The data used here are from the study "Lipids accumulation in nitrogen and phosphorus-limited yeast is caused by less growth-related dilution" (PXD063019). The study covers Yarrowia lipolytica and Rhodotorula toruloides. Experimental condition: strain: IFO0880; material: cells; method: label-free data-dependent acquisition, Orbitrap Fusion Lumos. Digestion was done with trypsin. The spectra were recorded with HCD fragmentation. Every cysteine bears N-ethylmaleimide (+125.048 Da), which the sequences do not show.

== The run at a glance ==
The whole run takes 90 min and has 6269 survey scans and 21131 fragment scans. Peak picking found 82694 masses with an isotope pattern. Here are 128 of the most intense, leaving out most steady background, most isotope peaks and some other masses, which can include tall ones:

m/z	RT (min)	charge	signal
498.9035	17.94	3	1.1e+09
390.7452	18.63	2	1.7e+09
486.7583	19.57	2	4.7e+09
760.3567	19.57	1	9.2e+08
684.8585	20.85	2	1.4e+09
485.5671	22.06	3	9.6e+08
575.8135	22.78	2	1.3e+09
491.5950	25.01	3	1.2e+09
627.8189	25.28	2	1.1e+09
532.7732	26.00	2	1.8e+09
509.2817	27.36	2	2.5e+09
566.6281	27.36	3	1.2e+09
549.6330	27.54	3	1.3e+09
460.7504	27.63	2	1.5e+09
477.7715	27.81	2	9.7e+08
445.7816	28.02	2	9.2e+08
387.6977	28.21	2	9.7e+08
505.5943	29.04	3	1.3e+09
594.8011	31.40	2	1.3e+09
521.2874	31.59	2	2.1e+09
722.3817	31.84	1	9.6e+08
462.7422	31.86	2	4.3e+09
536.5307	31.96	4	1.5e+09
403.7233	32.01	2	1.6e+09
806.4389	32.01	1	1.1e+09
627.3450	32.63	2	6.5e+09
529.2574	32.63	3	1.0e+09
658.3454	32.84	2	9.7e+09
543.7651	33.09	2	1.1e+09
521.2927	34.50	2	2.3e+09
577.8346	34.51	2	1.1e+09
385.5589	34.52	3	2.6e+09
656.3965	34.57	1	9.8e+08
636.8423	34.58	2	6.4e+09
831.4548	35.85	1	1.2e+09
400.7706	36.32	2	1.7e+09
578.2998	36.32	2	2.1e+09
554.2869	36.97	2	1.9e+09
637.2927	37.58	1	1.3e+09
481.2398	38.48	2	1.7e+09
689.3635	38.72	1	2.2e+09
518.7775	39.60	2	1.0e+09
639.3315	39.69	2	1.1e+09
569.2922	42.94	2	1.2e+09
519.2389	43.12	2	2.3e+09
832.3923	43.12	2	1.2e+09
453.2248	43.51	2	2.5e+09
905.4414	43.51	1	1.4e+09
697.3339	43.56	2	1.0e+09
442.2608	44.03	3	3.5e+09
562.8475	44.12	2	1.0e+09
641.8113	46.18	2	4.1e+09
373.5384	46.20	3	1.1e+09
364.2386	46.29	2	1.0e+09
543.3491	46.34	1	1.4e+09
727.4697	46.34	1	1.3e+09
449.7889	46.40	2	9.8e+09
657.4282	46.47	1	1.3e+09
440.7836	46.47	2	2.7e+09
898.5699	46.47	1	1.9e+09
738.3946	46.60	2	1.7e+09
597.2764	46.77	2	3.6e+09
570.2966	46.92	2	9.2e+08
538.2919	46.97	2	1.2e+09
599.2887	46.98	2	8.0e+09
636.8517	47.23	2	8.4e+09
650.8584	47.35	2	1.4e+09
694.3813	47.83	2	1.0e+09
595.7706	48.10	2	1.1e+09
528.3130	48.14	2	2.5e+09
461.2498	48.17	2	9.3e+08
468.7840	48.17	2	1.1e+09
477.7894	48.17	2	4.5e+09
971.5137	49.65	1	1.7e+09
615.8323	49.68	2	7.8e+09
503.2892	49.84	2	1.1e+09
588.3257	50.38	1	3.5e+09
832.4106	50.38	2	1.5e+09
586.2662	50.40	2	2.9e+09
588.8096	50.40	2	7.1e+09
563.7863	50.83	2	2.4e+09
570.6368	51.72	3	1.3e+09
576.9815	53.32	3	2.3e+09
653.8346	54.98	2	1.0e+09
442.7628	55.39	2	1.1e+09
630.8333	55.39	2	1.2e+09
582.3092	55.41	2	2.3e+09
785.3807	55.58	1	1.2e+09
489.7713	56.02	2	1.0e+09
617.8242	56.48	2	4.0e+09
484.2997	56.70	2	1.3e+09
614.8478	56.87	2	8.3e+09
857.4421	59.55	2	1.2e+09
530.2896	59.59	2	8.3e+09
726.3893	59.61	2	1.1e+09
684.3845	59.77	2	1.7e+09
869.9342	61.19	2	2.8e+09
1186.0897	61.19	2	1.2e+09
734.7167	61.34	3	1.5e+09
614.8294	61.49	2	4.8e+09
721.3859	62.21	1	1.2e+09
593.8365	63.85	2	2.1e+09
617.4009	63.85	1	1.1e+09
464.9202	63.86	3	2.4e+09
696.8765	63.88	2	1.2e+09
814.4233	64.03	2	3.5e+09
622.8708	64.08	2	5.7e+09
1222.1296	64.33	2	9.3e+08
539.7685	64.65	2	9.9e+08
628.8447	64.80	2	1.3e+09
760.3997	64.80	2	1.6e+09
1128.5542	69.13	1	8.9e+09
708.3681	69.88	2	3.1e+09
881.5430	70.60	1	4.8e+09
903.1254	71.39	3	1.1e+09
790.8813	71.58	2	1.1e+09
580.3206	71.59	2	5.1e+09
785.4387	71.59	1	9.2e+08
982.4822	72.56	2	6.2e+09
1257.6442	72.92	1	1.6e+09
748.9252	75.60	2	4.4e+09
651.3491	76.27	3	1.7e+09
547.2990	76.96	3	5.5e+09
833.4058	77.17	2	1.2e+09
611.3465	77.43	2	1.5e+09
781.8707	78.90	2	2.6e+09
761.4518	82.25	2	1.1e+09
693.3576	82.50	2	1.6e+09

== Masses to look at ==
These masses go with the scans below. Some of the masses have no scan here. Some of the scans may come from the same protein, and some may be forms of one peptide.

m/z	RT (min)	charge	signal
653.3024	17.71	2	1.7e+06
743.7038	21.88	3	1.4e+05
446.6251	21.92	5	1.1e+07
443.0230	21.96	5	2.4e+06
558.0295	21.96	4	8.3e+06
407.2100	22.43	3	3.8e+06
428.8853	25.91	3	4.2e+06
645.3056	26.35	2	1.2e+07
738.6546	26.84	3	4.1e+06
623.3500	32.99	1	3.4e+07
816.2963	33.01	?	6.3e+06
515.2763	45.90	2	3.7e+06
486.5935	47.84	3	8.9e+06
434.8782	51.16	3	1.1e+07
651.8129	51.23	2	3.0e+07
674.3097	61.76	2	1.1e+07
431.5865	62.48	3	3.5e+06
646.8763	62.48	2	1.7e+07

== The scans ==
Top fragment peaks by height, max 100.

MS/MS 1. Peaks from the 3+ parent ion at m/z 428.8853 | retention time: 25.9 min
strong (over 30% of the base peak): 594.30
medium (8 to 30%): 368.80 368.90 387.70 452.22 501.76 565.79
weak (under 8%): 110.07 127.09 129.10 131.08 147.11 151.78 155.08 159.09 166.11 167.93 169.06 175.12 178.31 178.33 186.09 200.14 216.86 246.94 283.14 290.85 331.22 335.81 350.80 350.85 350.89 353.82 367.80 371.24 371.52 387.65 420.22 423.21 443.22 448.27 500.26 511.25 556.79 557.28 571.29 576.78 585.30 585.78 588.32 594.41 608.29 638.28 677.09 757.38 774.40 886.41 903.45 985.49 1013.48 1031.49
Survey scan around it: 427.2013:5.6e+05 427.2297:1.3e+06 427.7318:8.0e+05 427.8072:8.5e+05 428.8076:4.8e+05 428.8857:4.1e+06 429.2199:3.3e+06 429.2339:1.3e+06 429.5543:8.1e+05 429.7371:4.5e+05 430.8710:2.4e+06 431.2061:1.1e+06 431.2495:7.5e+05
Peaks accounted for:
- a2, 127.09
- b2, 155.08
- imm. W, 159.09
- y2++, 166.11
- y1, 175.12
- int. GQ, 186.09
- b3, 283.14
- y2, 331.22
- y6++, 387.70
- p-NH3+++, 423.21
- y7-H2O++, 443.22
- y7++, 452.22
- y4-NH3, 500.26
- y8++, 501.76
- b5, 511.25
- y9-H2O++, 556.79
- y9-NH3++, 557.28
- y9++, 565.79
- y5-NH3, 571.29
- y10-H2O++, 585.30
- y10-NH3++, 585.78
- y5, 588.32
- y10++, 594.30
- y6-NH3, 757.38
- y6, 774.40
- y7-NH3, 886.41
- y7, 903.45
- y8-NH3, 985.49
Likeliest peptide: PGQVEWAGERR
Est. probability: 99%
Alternatives: none found
Source protein: Proteophosphoglycan ppg4 (FGENESH: predicted gene_9.28, A0A0K3CNS6)

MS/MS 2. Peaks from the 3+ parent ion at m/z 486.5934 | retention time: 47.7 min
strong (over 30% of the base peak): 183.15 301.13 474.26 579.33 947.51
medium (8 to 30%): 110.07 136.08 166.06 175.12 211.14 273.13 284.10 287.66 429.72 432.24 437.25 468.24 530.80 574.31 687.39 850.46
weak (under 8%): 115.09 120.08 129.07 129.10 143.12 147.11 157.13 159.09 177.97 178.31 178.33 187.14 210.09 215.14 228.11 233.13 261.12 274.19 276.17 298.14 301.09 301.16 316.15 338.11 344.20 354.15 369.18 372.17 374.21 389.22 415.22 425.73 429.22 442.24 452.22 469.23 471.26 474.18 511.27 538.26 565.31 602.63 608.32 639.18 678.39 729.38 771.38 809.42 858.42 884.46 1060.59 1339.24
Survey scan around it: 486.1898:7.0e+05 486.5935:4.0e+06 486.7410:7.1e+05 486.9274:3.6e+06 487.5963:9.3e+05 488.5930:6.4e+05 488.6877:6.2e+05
Peaks accounted for:
- imm. H, 110.07
- imm. Y, 136.08
- y1, 175.12
- int. PL-CO, 183.15
- int. PL, 211.14
- int. PY-CO, 233.13
- int. PY, 261.12
- a2, 273.13
- y2, 274.19
- y4++, 287.66
- b2, 301.13
- y5++, 344.20
- int. LPY, 374.21
- y6++, 425.73
- y10+++, 432.24
- y3, 437.25
- int. PLPY, 471.26
- y7++, 474.26
- b4, 511.27
- y8++, 530.80
- y4, 574.31
- y9++, 579.33
- b5, 608.32
- y5, 687.39
- p++, 729.38
- b6, 771.38
- y6, 850.46
- b7, 884.46
- y7, 947.51
- y8, 1060.59
Likeliest peptide: YHPLPYLHYVR
Est. probability: 99%
Alternatives: none found
Source protein: Uncharacterized protein (FGENESH: predicted gene_1.396, A0A0K3C7S4)

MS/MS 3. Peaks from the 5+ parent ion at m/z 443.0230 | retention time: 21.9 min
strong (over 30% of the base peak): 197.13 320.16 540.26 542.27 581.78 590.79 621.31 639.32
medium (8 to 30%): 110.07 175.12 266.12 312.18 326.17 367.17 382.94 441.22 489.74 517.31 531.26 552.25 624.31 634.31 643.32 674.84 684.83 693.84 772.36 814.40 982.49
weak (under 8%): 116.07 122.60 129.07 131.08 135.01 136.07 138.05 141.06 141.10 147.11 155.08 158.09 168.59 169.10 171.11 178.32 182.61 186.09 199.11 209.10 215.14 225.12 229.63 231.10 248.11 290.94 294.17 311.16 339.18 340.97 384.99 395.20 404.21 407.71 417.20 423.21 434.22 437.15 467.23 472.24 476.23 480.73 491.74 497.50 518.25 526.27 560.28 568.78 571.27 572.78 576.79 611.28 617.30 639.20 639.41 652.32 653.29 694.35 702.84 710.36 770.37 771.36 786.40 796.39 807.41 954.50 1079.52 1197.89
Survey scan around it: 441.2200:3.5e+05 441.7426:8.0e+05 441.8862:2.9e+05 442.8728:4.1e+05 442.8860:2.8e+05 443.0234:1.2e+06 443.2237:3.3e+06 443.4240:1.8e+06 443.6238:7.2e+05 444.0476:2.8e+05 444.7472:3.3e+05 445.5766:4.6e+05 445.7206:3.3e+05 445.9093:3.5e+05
Peaks accounted for:
- imm. H, 110.07
- int. GA, 129.07
- int. PA-CO, 141.10
- y1-NH3, 158.09
- int. PA, 169.10
- int. TP-CO, 171.11
- y1, 175.12
- a2, 197.13
- int. TP, 199.11
- int. AH, 209.10
- int. LT, 215.14
- b2, 225.12
- int. TE, 231.10
- int. GAH, 266.12
- y2-H2O, 294.17
- b9+++, 311.16
- y2, 312.18
- y5++, 320.16
- b3, 326.17
- int. TGAH, 367.17
- y7++, 404.21
- y3-H2O, 423.21
- y3, 441.22
- y9-NH3++, 489.74
- y10-NH3++, 540.26
- y4, 542.27
- int. PSTSTP, 571.27
- y5-H2O, 621.31
- y5, 639.32
- b13-H2O++, 643.32
- b13++, 652.32
- b14-H2O++, 693.84
- b14++, 702.84
- y6, 710.36
- y7, 807.41
- y10-NH3, 1079.52
Likeliest peptide: [-18.0106]-ELTGAHPSRPSTSTPAPTEHR
Est. probability: 60%
Alternatives: none found
Source protein: Uncharacterized protein (FGENESH: predicted gene_1.396, A0A0K3C7S4), if the peptide is right

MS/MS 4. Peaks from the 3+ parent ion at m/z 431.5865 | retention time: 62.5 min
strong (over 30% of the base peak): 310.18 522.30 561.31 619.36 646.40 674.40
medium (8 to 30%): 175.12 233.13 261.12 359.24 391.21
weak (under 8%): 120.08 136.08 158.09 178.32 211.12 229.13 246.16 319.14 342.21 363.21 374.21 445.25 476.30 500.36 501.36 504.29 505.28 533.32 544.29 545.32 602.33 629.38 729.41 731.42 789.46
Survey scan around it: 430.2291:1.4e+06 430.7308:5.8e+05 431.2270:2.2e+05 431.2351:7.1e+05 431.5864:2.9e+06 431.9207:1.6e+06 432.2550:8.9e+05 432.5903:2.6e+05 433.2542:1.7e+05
Peaks accounted for:
- imm. Y, 136.08
- y1-NH3, 158.09
- y1, 175.12
- b2-NH3, 211.12
- y2-NH3, 229.13
- int. PY-CO, 233.13
- y2, 246.16
- int. PY, 261.12
- y5++, 310.18
- y3-NH3, 342.21
- y3, 359.24
- a3, 363.21
- int. LPY, 374.21
- b3, 391.21
- int. PYLA, 445.25
- a4, 476.30
- b4, 504.29
- y4-NH3, 505.28
- y4, 522.30
- a5, 533.32
- b5-NH3, 544.29
- b5, 561.31
- y5-NH3, 602.33
- y5, 619.36
- a6, 646.40
- b6, 674.40
- y7, 789.46
Likeliest peptide: RAYLGLPYLAR
Est. probability: 99%
Alternatives: none found
Source protein: Uncharacterized protein (FGENESH: predicted gene_1.396, A0A0K3C7S4)

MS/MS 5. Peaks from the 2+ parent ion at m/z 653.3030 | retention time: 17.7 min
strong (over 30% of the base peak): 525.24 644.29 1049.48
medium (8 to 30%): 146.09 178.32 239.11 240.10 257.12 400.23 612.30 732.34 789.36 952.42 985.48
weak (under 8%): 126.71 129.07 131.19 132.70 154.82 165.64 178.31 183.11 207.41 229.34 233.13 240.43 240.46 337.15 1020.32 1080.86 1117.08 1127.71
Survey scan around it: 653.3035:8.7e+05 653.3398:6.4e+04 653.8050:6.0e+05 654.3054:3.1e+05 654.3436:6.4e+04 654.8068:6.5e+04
Peaks accounted for:
- int. GA, 129.07
- b2-H2O, 239.11
- b2-NH3, 240.10
- b2, 257.12
- b3-NH3, 337.15
- y4, 400.23
- y10++, 525.24
- p-H2O++, 644.29
- y7, 732.34
- y8, 789.36
- y9, 952.42
- y10-CH4SO, 985.48
- y10, 1049.48
Likeliest peptide: QQPYGGM[+15.9949]QPGAR
Est. probability: 90%
Alternatives: none found
Source protein: BY PROTMAP: gi|472586790|gb|EMS24309.1| protein kinase Yak1 [Rhodosporidium toruloides NP11] gi|647398203|emb|CDR41875.1| RHTO0S06e07360g1_1 [Rhodosporidium toruloides] (FGENESH: predicted gene_3.474, A0A0K3CBZ9)

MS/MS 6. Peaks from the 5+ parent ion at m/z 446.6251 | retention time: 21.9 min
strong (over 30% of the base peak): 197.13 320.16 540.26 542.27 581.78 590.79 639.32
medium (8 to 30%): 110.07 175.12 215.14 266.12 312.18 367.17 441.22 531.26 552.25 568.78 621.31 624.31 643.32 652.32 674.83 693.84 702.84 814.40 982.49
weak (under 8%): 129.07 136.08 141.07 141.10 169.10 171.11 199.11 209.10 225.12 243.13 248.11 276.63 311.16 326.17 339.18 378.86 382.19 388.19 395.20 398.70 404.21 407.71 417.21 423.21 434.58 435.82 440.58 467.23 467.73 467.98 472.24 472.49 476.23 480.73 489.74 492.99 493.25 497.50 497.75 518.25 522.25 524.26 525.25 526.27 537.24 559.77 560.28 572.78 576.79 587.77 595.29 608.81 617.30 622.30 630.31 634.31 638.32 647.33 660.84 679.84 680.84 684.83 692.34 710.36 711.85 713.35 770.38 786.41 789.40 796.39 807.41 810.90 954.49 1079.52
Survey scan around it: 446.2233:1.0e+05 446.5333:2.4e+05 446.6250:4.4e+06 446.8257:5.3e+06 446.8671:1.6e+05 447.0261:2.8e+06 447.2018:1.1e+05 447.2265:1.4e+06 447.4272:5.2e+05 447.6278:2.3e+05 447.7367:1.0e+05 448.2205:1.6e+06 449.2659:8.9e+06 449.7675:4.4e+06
Peaks accounted for:
- imm. H, 110.07
- int. GA, 129.07
- int. PA-CO, 141.10
- int. PA, 169.10
- int. TP-CO, 171.11
- y1, 175.12
- int. TP, 199.11
- int. AH, 209.10
- a2, 215.14
- b2-H2O, 225.12
- b2, 243.13
- int. GAH, 266.12
- y5-H2O++, 311.16
- y2, 312.18
- y5++, 320.16
- b3-H2O, 326.17
- int. TGAH, 367.17
- b8-H2O++, 388.19
- y7-H2O++, 395.20
- y7++, 404.21
- y3-H2O, 423.21
- y3, 441.22
- b5, 472.24
- y4-H2O, 524.26
- y4, 542.27
- b12-H2O++, 608.81
- y5-H2O, 621.31
- y5-NH3, 622.30
- y5, 639.32
- b13-H2O++, 652.32
- y6-H2O, 692.34
- b14-H2O++, 702.84
- y6, 710.36
- b14++, 711.85
- y7-H2O, 789.40
- y7, 807.41
- y15++, 810.90
- y10-NH3, 1079.52
Likeliest peptide: ELTGAHPSRPSTSTPAPTEHR
Est. probability: 99%
Alternatives: none found
Source protein: Uncharacterized protein (FGENESH: predicted gene_1.396, A0A0K3C7S4)

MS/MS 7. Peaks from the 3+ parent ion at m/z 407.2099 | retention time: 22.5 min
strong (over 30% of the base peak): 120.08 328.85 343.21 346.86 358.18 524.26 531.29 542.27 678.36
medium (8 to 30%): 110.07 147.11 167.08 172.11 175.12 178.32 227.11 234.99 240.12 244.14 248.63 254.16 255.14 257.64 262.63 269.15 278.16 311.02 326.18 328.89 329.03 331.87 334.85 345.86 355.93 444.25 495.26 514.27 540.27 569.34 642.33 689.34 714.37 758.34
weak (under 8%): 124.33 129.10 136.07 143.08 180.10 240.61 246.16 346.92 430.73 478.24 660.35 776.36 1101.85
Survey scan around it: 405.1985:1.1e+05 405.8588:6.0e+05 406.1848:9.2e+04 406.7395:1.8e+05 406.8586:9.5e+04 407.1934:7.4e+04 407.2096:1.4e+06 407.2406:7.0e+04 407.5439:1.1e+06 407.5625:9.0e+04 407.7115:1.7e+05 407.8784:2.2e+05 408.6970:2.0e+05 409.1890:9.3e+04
Peaks accounted for:
- imm. F, 120.08
- y3++, 172.11
- y1, 175.12
- b2-NH3, 227.11
- b2, 244.14
- y2, 246.16
- b5-H2O++, 262.63
- y3-NH3, 326.18
- y3, 343.21
- b3, 358.18
- y4, 444.25
- y5-NH3, 514.27
- b5-H2O, 524.26
- y5, 531.29
- b5, 542.27
- y6-H2O, 660.35
- y6, 678.36
- b6, 689.34
- b7, 776.36
Likeliest peptide: SRNPSFSTPAR
Est. probability: 99%
Alternatives: none found
Source protein: BY PROTMAP: gi|472586790|gb|EMS24309.1| protein kinase Yak1 [Rhodosporidium toruloides NP11] gi|647398203|emb|CDR41875.1| RHTO0S06e07360g1_1 [Rhodosporidium toruloides] (FGENESH: predicted gene_3.474, A0A0K3CBZ9)

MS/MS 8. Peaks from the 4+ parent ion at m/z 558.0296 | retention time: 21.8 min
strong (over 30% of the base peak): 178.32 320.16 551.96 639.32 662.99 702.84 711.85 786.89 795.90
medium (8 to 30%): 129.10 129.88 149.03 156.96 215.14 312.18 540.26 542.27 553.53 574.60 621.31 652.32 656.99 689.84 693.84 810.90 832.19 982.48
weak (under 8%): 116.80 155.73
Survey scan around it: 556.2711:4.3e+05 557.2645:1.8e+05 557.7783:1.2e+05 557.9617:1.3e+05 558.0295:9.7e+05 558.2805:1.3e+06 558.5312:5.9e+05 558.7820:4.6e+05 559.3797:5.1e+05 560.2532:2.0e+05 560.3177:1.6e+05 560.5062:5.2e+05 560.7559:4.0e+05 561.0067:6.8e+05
Same neutral mass as scan 6, at another charge and at about the same time. The peaks in common include that scan's b14++, y2, y4, y5, y5++ and y15++.
Peaks accounted for:
- a2, 215.14
- y2, 312.18
- y5++, 320.16
- y10-NH3++, 540.26
- y4, 542.27
- p-H2O++++, 553.53
- y5-H2O, 621.31
- y5, 639.32
- b13-H2O++, 652.32
- y19+++, 662.99
- b14-H2O++, 702.84
- b14++, 711.85
- b16-H2O++, 786.89
- b16++, 795.90
- y15++, 810.90
Likeliest peptide: ELTGAHPSRPSTSTPAPTEHR
Est. probability: 90%
Alternatives: none found
Source protein: Uncharacterized protein (FGENESH: predicted gene_1.396, A0A0K3C7S4)

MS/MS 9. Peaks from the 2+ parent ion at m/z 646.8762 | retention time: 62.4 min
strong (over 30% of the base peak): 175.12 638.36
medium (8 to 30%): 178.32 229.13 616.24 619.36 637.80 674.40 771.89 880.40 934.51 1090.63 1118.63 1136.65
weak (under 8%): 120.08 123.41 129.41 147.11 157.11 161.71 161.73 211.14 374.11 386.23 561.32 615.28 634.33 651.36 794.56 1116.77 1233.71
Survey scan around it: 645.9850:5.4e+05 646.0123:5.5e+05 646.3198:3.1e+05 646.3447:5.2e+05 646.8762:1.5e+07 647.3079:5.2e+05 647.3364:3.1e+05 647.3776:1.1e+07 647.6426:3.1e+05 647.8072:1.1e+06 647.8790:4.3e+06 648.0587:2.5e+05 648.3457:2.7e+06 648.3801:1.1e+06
Same neutral mass as scan 4, in a different charge state and at about the same time. Shared peaks include scan 4's b5, b6, y1 and y5.
Peaks accounted for:
- y1-H2O, 157.11
- y1, 175.12
- int. LP, 211.14
- y2-NH3, 229.13
- b7++, 386.23
- b5, 561.32
- y5, 619.36
- p-NH3++, 638.36
- b6, 674.40
- b8, 934.51
- b10, 1118.63
- y10, 1136.65
Likeliest peptide: RAYLGLPYLAR
Est. probability: 99%
Alternatives: none found
Source protein: Uncharacterized protein (FGENESH: predicted gene_1.396, A0A0K3C7S4)

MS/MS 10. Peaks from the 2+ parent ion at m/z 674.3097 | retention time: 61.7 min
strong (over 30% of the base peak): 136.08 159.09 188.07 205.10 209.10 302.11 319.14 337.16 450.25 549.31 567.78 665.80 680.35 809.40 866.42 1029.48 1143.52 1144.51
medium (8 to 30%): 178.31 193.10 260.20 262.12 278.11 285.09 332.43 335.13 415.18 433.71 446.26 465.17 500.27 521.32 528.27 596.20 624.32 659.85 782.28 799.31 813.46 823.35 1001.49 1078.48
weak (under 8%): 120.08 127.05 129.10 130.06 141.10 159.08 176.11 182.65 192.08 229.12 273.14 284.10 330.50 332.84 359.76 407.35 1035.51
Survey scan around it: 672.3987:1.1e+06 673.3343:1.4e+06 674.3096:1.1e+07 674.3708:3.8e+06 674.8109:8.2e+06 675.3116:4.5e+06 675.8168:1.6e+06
Peaks accounted for:
- imm. Y, 136.08
- imm. W, 159.09
- y1, 205.10
- b2, 209.10
- int. YN, 278.11
- y2-NH3, 302.11
- y2, 319.14
- int. GYN, 335.13
- b3, 337.16
- b8++, 433.71
- b4, 450.25
- y3-NH3, 465.17
- a5, 521.32
- b5, 549.31
- p-NH3++, 665.80
- b6, 680.35
- y6-NH3, 782.28
- y6, 799.31
- b7, 809.40
- b8, 866.42
- a9, 1001.49
- b9, 1029.48
- b10, 1143.52
Likeliest peptide: AHQLVMEGYNW
Est. probability: 99%
Alternatives: none found
Source protein: Serine/threonine-protein phosphatase (FGENESH: predicted gene_1.603, A0A061AM61)

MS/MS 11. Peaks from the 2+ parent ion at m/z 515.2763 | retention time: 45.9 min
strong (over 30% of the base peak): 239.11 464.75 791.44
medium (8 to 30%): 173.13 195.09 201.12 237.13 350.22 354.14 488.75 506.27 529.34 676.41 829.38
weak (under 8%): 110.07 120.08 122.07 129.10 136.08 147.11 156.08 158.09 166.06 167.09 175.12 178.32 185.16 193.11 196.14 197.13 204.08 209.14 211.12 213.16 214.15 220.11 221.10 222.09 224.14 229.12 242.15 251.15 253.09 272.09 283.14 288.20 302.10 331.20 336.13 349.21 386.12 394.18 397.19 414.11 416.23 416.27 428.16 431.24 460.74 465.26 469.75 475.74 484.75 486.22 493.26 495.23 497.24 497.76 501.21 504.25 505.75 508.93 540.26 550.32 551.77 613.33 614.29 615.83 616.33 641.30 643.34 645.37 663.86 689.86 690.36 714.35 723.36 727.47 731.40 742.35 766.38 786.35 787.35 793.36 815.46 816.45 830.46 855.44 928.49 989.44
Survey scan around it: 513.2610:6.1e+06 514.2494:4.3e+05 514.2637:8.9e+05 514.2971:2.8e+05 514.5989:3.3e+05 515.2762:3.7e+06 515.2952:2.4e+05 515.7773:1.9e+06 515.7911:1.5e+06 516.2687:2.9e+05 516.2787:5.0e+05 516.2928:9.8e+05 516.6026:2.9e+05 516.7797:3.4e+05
Peaks accounted for:
- imm. H, 110.07
- imm. F, 120.08
- y1-NH3, 158.09
- y1, 175.12
- a2, 211.12
- int. LQ-CO, 214.15
- b2-H2O, 221.10
- b2, 239.11
- int. LQ, 242.15
- int. HD, 253.09
- y2, 288.20
- b3-H2O, 336.13
- b3, 354.14
- y7++, 464.75
- b4, 501.21
- p-H2O++, 506.27
- y4, 529.34
- b5, 614.29
- y5, 676.41
- a6, 714.35
- b6, 742.35
- y6, 791.44
- b7, 855.44
- y7, 928.49
Likeliest peptide: THDFLQLR
Est. probability: 99%
Alternatives: none found
Source protein: Uncharacterized protein (FGENESH: predicted gene_1.396, A0A0K3C7S4)

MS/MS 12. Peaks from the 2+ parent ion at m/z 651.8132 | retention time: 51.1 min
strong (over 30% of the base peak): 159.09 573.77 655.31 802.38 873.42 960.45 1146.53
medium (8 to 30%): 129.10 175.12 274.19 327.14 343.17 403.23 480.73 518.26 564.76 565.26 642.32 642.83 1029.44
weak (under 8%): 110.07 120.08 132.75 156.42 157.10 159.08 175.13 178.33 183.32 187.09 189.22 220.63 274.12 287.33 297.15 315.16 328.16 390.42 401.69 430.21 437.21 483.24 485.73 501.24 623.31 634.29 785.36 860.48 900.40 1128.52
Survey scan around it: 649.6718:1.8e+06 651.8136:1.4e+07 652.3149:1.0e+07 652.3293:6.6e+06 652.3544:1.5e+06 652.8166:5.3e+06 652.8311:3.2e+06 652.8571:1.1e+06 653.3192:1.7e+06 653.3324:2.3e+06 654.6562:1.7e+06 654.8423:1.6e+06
Peaks accounted for:
- imm. H, 110.07
- imm. F, 120.08
- a2, 129.10
- b2, 157.10
- int. SA, 159.08
- imm. W, 159.09
- y1, 175.12
- int. WS, 274.12
- y2, 274.19
- y5++, 328.16
- b3, 343.17
- y6++, 401.69
- y3, 403.23
- b4, 430.21
- y7++, 437.21
- y8++, 480.73
- b5-H2O, 483.24
- b5, 501.24
- y4, 518.26
- b10++, 564.76
- y9-NH3++, 565.26
- y9++, 573.77
- y10++, 623.31
- y5, 655.31
- y6, 802.38
- y7, 873.42
- b8, 900.40
- y8, 960.45
- b9, 1029.44
- b10, 1128.52
- y9, 1146.53
Likeliest peptide: GVWSAFHDEVR
Est. probability: 99%
Alternatives: none found
Source protein: Large ribosomal subunit protein mL43 (FGENESH: predicted gene_17.149, A0A0K3CSD2)

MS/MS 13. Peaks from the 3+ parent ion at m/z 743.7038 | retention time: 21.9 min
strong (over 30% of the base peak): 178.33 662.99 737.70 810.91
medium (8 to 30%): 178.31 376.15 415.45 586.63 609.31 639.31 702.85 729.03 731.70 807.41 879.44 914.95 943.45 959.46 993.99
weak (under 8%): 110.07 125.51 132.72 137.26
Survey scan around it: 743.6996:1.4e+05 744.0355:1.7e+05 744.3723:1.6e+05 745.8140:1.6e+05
The same neutral mass as scan 8, in a different charge state and at about the same time. Shared peaks include that scan's y5, y15++ and y19+++.
Peaks accounted for:
- imm. H, 110.07
- b6, 609.31
- y5, 639.31
- y19+++, 662.99
- b14-H2O++, 702.85
- p-H2O+++, 737.70
- y7, 807.41
- y15++, 810.91
- y16++, 879.44
- y17++, 914.95
- y18++, 943.45
- b19++, 959.46
- y19++, 993.99
Likeliest peptide: ELTGAHPSRPSTSTPAPTEHR
Est. probability: 90%
Alternatives: none found
Source protein: Uncharacterized protein (FGENESH: predicted gene_1.396, A0A0K3C7S4)

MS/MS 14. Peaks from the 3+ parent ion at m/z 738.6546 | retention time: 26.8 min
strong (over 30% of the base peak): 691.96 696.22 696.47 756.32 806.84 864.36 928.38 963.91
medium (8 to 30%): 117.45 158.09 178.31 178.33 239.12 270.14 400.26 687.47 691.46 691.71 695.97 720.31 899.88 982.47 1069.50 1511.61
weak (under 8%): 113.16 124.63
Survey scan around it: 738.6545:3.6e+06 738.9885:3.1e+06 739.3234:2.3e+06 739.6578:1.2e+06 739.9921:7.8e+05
Peaks accounted for:
- b3-H2O, 270.14
- y15++, 756.32
- y16++, 806.84
- y17++, 864.36
- b19++, 899.88
- b20++, 928.38
- y20++, 963.91
- y10, 982.47
- y11, 1069.50
- y15, 1511.61
Likeliest peptide: SSIAGADTPDDDSPASSHSGPSR
Est. probability: 90%
Alternatives: none found
Source protein: Proteophosphoglycan ppg4 (FGENESH: predicted gene_9.28, A0A0K3CNS6)

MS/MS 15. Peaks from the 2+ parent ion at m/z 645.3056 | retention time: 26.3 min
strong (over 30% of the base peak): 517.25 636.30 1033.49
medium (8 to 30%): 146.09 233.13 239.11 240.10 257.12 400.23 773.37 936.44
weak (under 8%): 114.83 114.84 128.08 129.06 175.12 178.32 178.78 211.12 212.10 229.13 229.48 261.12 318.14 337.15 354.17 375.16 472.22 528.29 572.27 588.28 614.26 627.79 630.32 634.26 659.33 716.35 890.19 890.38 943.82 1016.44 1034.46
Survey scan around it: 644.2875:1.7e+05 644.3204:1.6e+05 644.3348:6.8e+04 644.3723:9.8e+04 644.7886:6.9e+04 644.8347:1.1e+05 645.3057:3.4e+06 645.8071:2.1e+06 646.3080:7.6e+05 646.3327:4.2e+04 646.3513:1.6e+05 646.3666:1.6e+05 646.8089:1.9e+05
Relative to scan 5, the neutral mass is about 15.99 Da lighter. Recurring here: scan 5's b2 and y4. Moved by the same mass: scan 5's y7 to 716.35, y8 to 773.37, y9 to 936.44, y10 to 1033.49.
Peaks accounted for:
- int. GA, 129.06
- y1, 175.12
- a2, 229.13
- int. PY-CO, 233.13
- b2-H2O, 239.11
- b2-NH3, 240.10
- b2, 257.12
- int. PY, 261.12
- int. PYG, 318.14
- b3-NH3, 337.15
- b3, 354.17
- y4, 400.23
- b4, 517.25
- y5, 528.29
- b6-NH3, 614.26
- p-H2O++, 636.30
- y6, 659.33
- y7, 716.35
- y8, 773.37
- b8, 890.38
- y9, 936.44
- y10, 1033.49
Likeliest peptide: QQPYGGMQPGAR
Est. probability: 99%
Alternatives: none found
Source protein: BY PROTMAP: gi|472586790|gb|EMS24309.1| protein kinase Yak1 [Rhodosporidium toruloides NP11] gi|647398203|emb|CDR41875.1| RHTO0S06e07360g1_1 [Rhodosporidium toruloides] (FGENESH: predicted gene_3.474, A0A0K3CBZ9)

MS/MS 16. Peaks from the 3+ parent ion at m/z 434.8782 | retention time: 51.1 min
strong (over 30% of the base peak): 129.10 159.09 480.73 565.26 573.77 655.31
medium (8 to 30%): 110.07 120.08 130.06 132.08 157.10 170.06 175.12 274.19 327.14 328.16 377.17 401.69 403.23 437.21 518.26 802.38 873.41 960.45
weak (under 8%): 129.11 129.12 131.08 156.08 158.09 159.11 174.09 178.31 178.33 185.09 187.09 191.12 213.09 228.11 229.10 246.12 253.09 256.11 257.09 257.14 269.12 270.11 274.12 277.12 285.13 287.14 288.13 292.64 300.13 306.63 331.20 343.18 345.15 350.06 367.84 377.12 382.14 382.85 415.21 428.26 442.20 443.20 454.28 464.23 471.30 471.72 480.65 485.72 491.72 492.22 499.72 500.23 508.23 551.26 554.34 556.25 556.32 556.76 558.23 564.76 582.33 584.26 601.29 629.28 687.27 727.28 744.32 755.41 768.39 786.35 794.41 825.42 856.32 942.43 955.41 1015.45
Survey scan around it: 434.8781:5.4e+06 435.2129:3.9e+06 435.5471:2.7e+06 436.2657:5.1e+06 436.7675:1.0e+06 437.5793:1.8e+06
The same neutral mass as scan 12, in a different charge state and at about the same time. Shared peaks include that scan's y5++, y6, y6++, y7, y7++, y8, y8++ and y9++.
Peaks accounted for:
- imm. H, 110.07
- imm. F, 120.08
- a2, 129.10
- imm. R, 129.11
- b2, 157.10
- y1-NH3, 158.09
- imm. W, 159.09
- y1, 175.12
- int. WS-CO, 246.12
- int. HD, 253.09
- int. WS-H2O, 256.11
- int. FH-CO, 257.14
- int. WS, 274.12
- y2, 274.19
- int. FH, 285.13
- int. WSA-H2O, 327.14
- y5++, 328.16
- b3, 343.18
- int. WSA, 345.15
- int. HDE, 382.14
- y9+++, 382.85
- y6++, 401.69
- y3, 403.23
- y7++, 437.21
- int. SAFH, 443.20
- y8-H2O++, 471.72
- y8++, 480.73
- int. WSAF, 492.22
- y4, 518.26
- b10++, 564.76
- y9-NH3++, 565.26
- y9++, 573.77
- y5, 655.31
- y6, 802.38
- y7, 873.41
- y8, 960.45
Likeliest peptide: GVWSAFHDEVR
Est. probability: 99%
Alternatives: none found
Source protein: Large ribosomal subunit protein mL43 (FGENESH: predicted gene_17.149, A0A0K3CSD2)

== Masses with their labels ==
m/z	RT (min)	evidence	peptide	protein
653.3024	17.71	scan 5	QQPYGGM[+15.9949]QPGAR	BY PROTMAP: gi|472586790|gb|EMS24309.1| protein kinase Yak1 [Rhodosporidium toruloides NP11] gi|647398203|emb|CDR41875.1| RHTO0S06e07360g1_1 [Rhodosporidium toruloides] (A0A0K3CBZ9)
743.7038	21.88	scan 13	ELTGAHPSRPSTSTPAPTEHR	Uncharacterized protein (A0A0K3C7S4)
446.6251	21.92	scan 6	ELTGAHPSRPSTSTPAPTEHR	Uncharacterized protein (A0A0K3C7S4)
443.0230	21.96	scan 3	[-18.0106]-ELTGAHPSRPSTSTPAPTEHR (uncertain)	Uncharacterized protein (A0A0K3C7S4), if the peptide is right
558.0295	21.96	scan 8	ELTGAHPSRPSTSTPAPTEHR	Uncharacterized protein (A0A0K3C7S4)
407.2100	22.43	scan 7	SRNPSFSTPAR	BY PROTMAP: gi|472586790|gb|EMS24309.1| protein kinase Yak1 [Rhodosporidium toruloides NP11] gi|647398203|emb|CDR41875.1| RHTO0S06e07360g1_1 [Rhodosporidium toruloides] (A0A0K3CBZ9)
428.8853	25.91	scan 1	PGQVEWAGERR	Proteophosphoglycan ppg4 (A0A0K3CNS6)
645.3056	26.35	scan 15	QQPYGGMQPGAR	BY PROTMAP: gi|472586790|gb|EMS24309.1| protein kinase Yak1 [Rhodosporidium toruloides NP11] gi|647398203|emb|CDR41875.1| RHTO0S06e07360g1_1 [Rhodosporidium toruloides] (A0A0K3CBZ9)
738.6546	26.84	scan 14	SSIAGADTPDDDSPASSHSGPSR	Proteophosphoglycan ppg4 (A0A0K3CNS6)
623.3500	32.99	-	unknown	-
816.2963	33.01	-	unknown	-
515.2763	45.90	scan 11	THDFLQLR	Uncharacterized protein (A0A0K3C7S4)
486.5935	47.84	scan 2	YHPLPYLHYVR	Uncharacterized protein (A0A0K3C7S4)
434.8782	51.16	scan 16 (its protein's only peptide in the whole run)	GVWSAFHDEVR	Large ribosomal subunit protein mL43 (A0A0K3CSD2) (rests on one peptide)
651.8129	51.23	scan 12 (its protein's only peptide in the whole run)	GVWSAFHDEVR	Large ribosomal subunit protein mL43 (A0A0K3CSD2) (rests on one peptide)
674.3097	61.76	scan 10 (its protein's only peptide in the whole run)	AHQLVMEGYNW	Serine/threonine-protein phosphatase (A0A061AM61) (rests on one peptide)
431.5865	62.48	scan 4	RAYLGLPYLAR	Uncharacterized protein (A0A0K3C7S4)
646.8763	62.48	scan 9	RAYLGLPYLAR	Uncharacterized protein (A0A0K3C7S4)

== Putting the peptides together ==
- Scans 1 and 14: 2 peptides of Proteophosphoglycan ppg4 (FGENESH: predicted gene_9.28, A0A0K3CNS6). These scans cover residues 136-158 and 623-633 of its 1071 residues.
- Scans 2, 4, 6, 8, 9, 11 and 13: 4 peptides of Uncharacterized protein (FGENESH: predicted gene_1.396, A0A0K3C7S4). These scans cover residues 8-28, 278-285, 375-385 and 581-591 of its 694 residues. Scan 3 may belong here too.
- Scans 5, 7 and 15: 2 peptides of BY PROTMAP: gi|472586790|gb|EMS24309.1| protein kinase Yak1 [Rhodosporidium toruloides NP11] gi|647398203|emb|CDR41875.1| RHTO0S06e07360g1_1 [Rhodosporidium toruloides] (FGENESH: predicted gene_3.474, A0A0K3CBZ9). These scans cover residues 186-196 and 954-965 of its 1353 residues.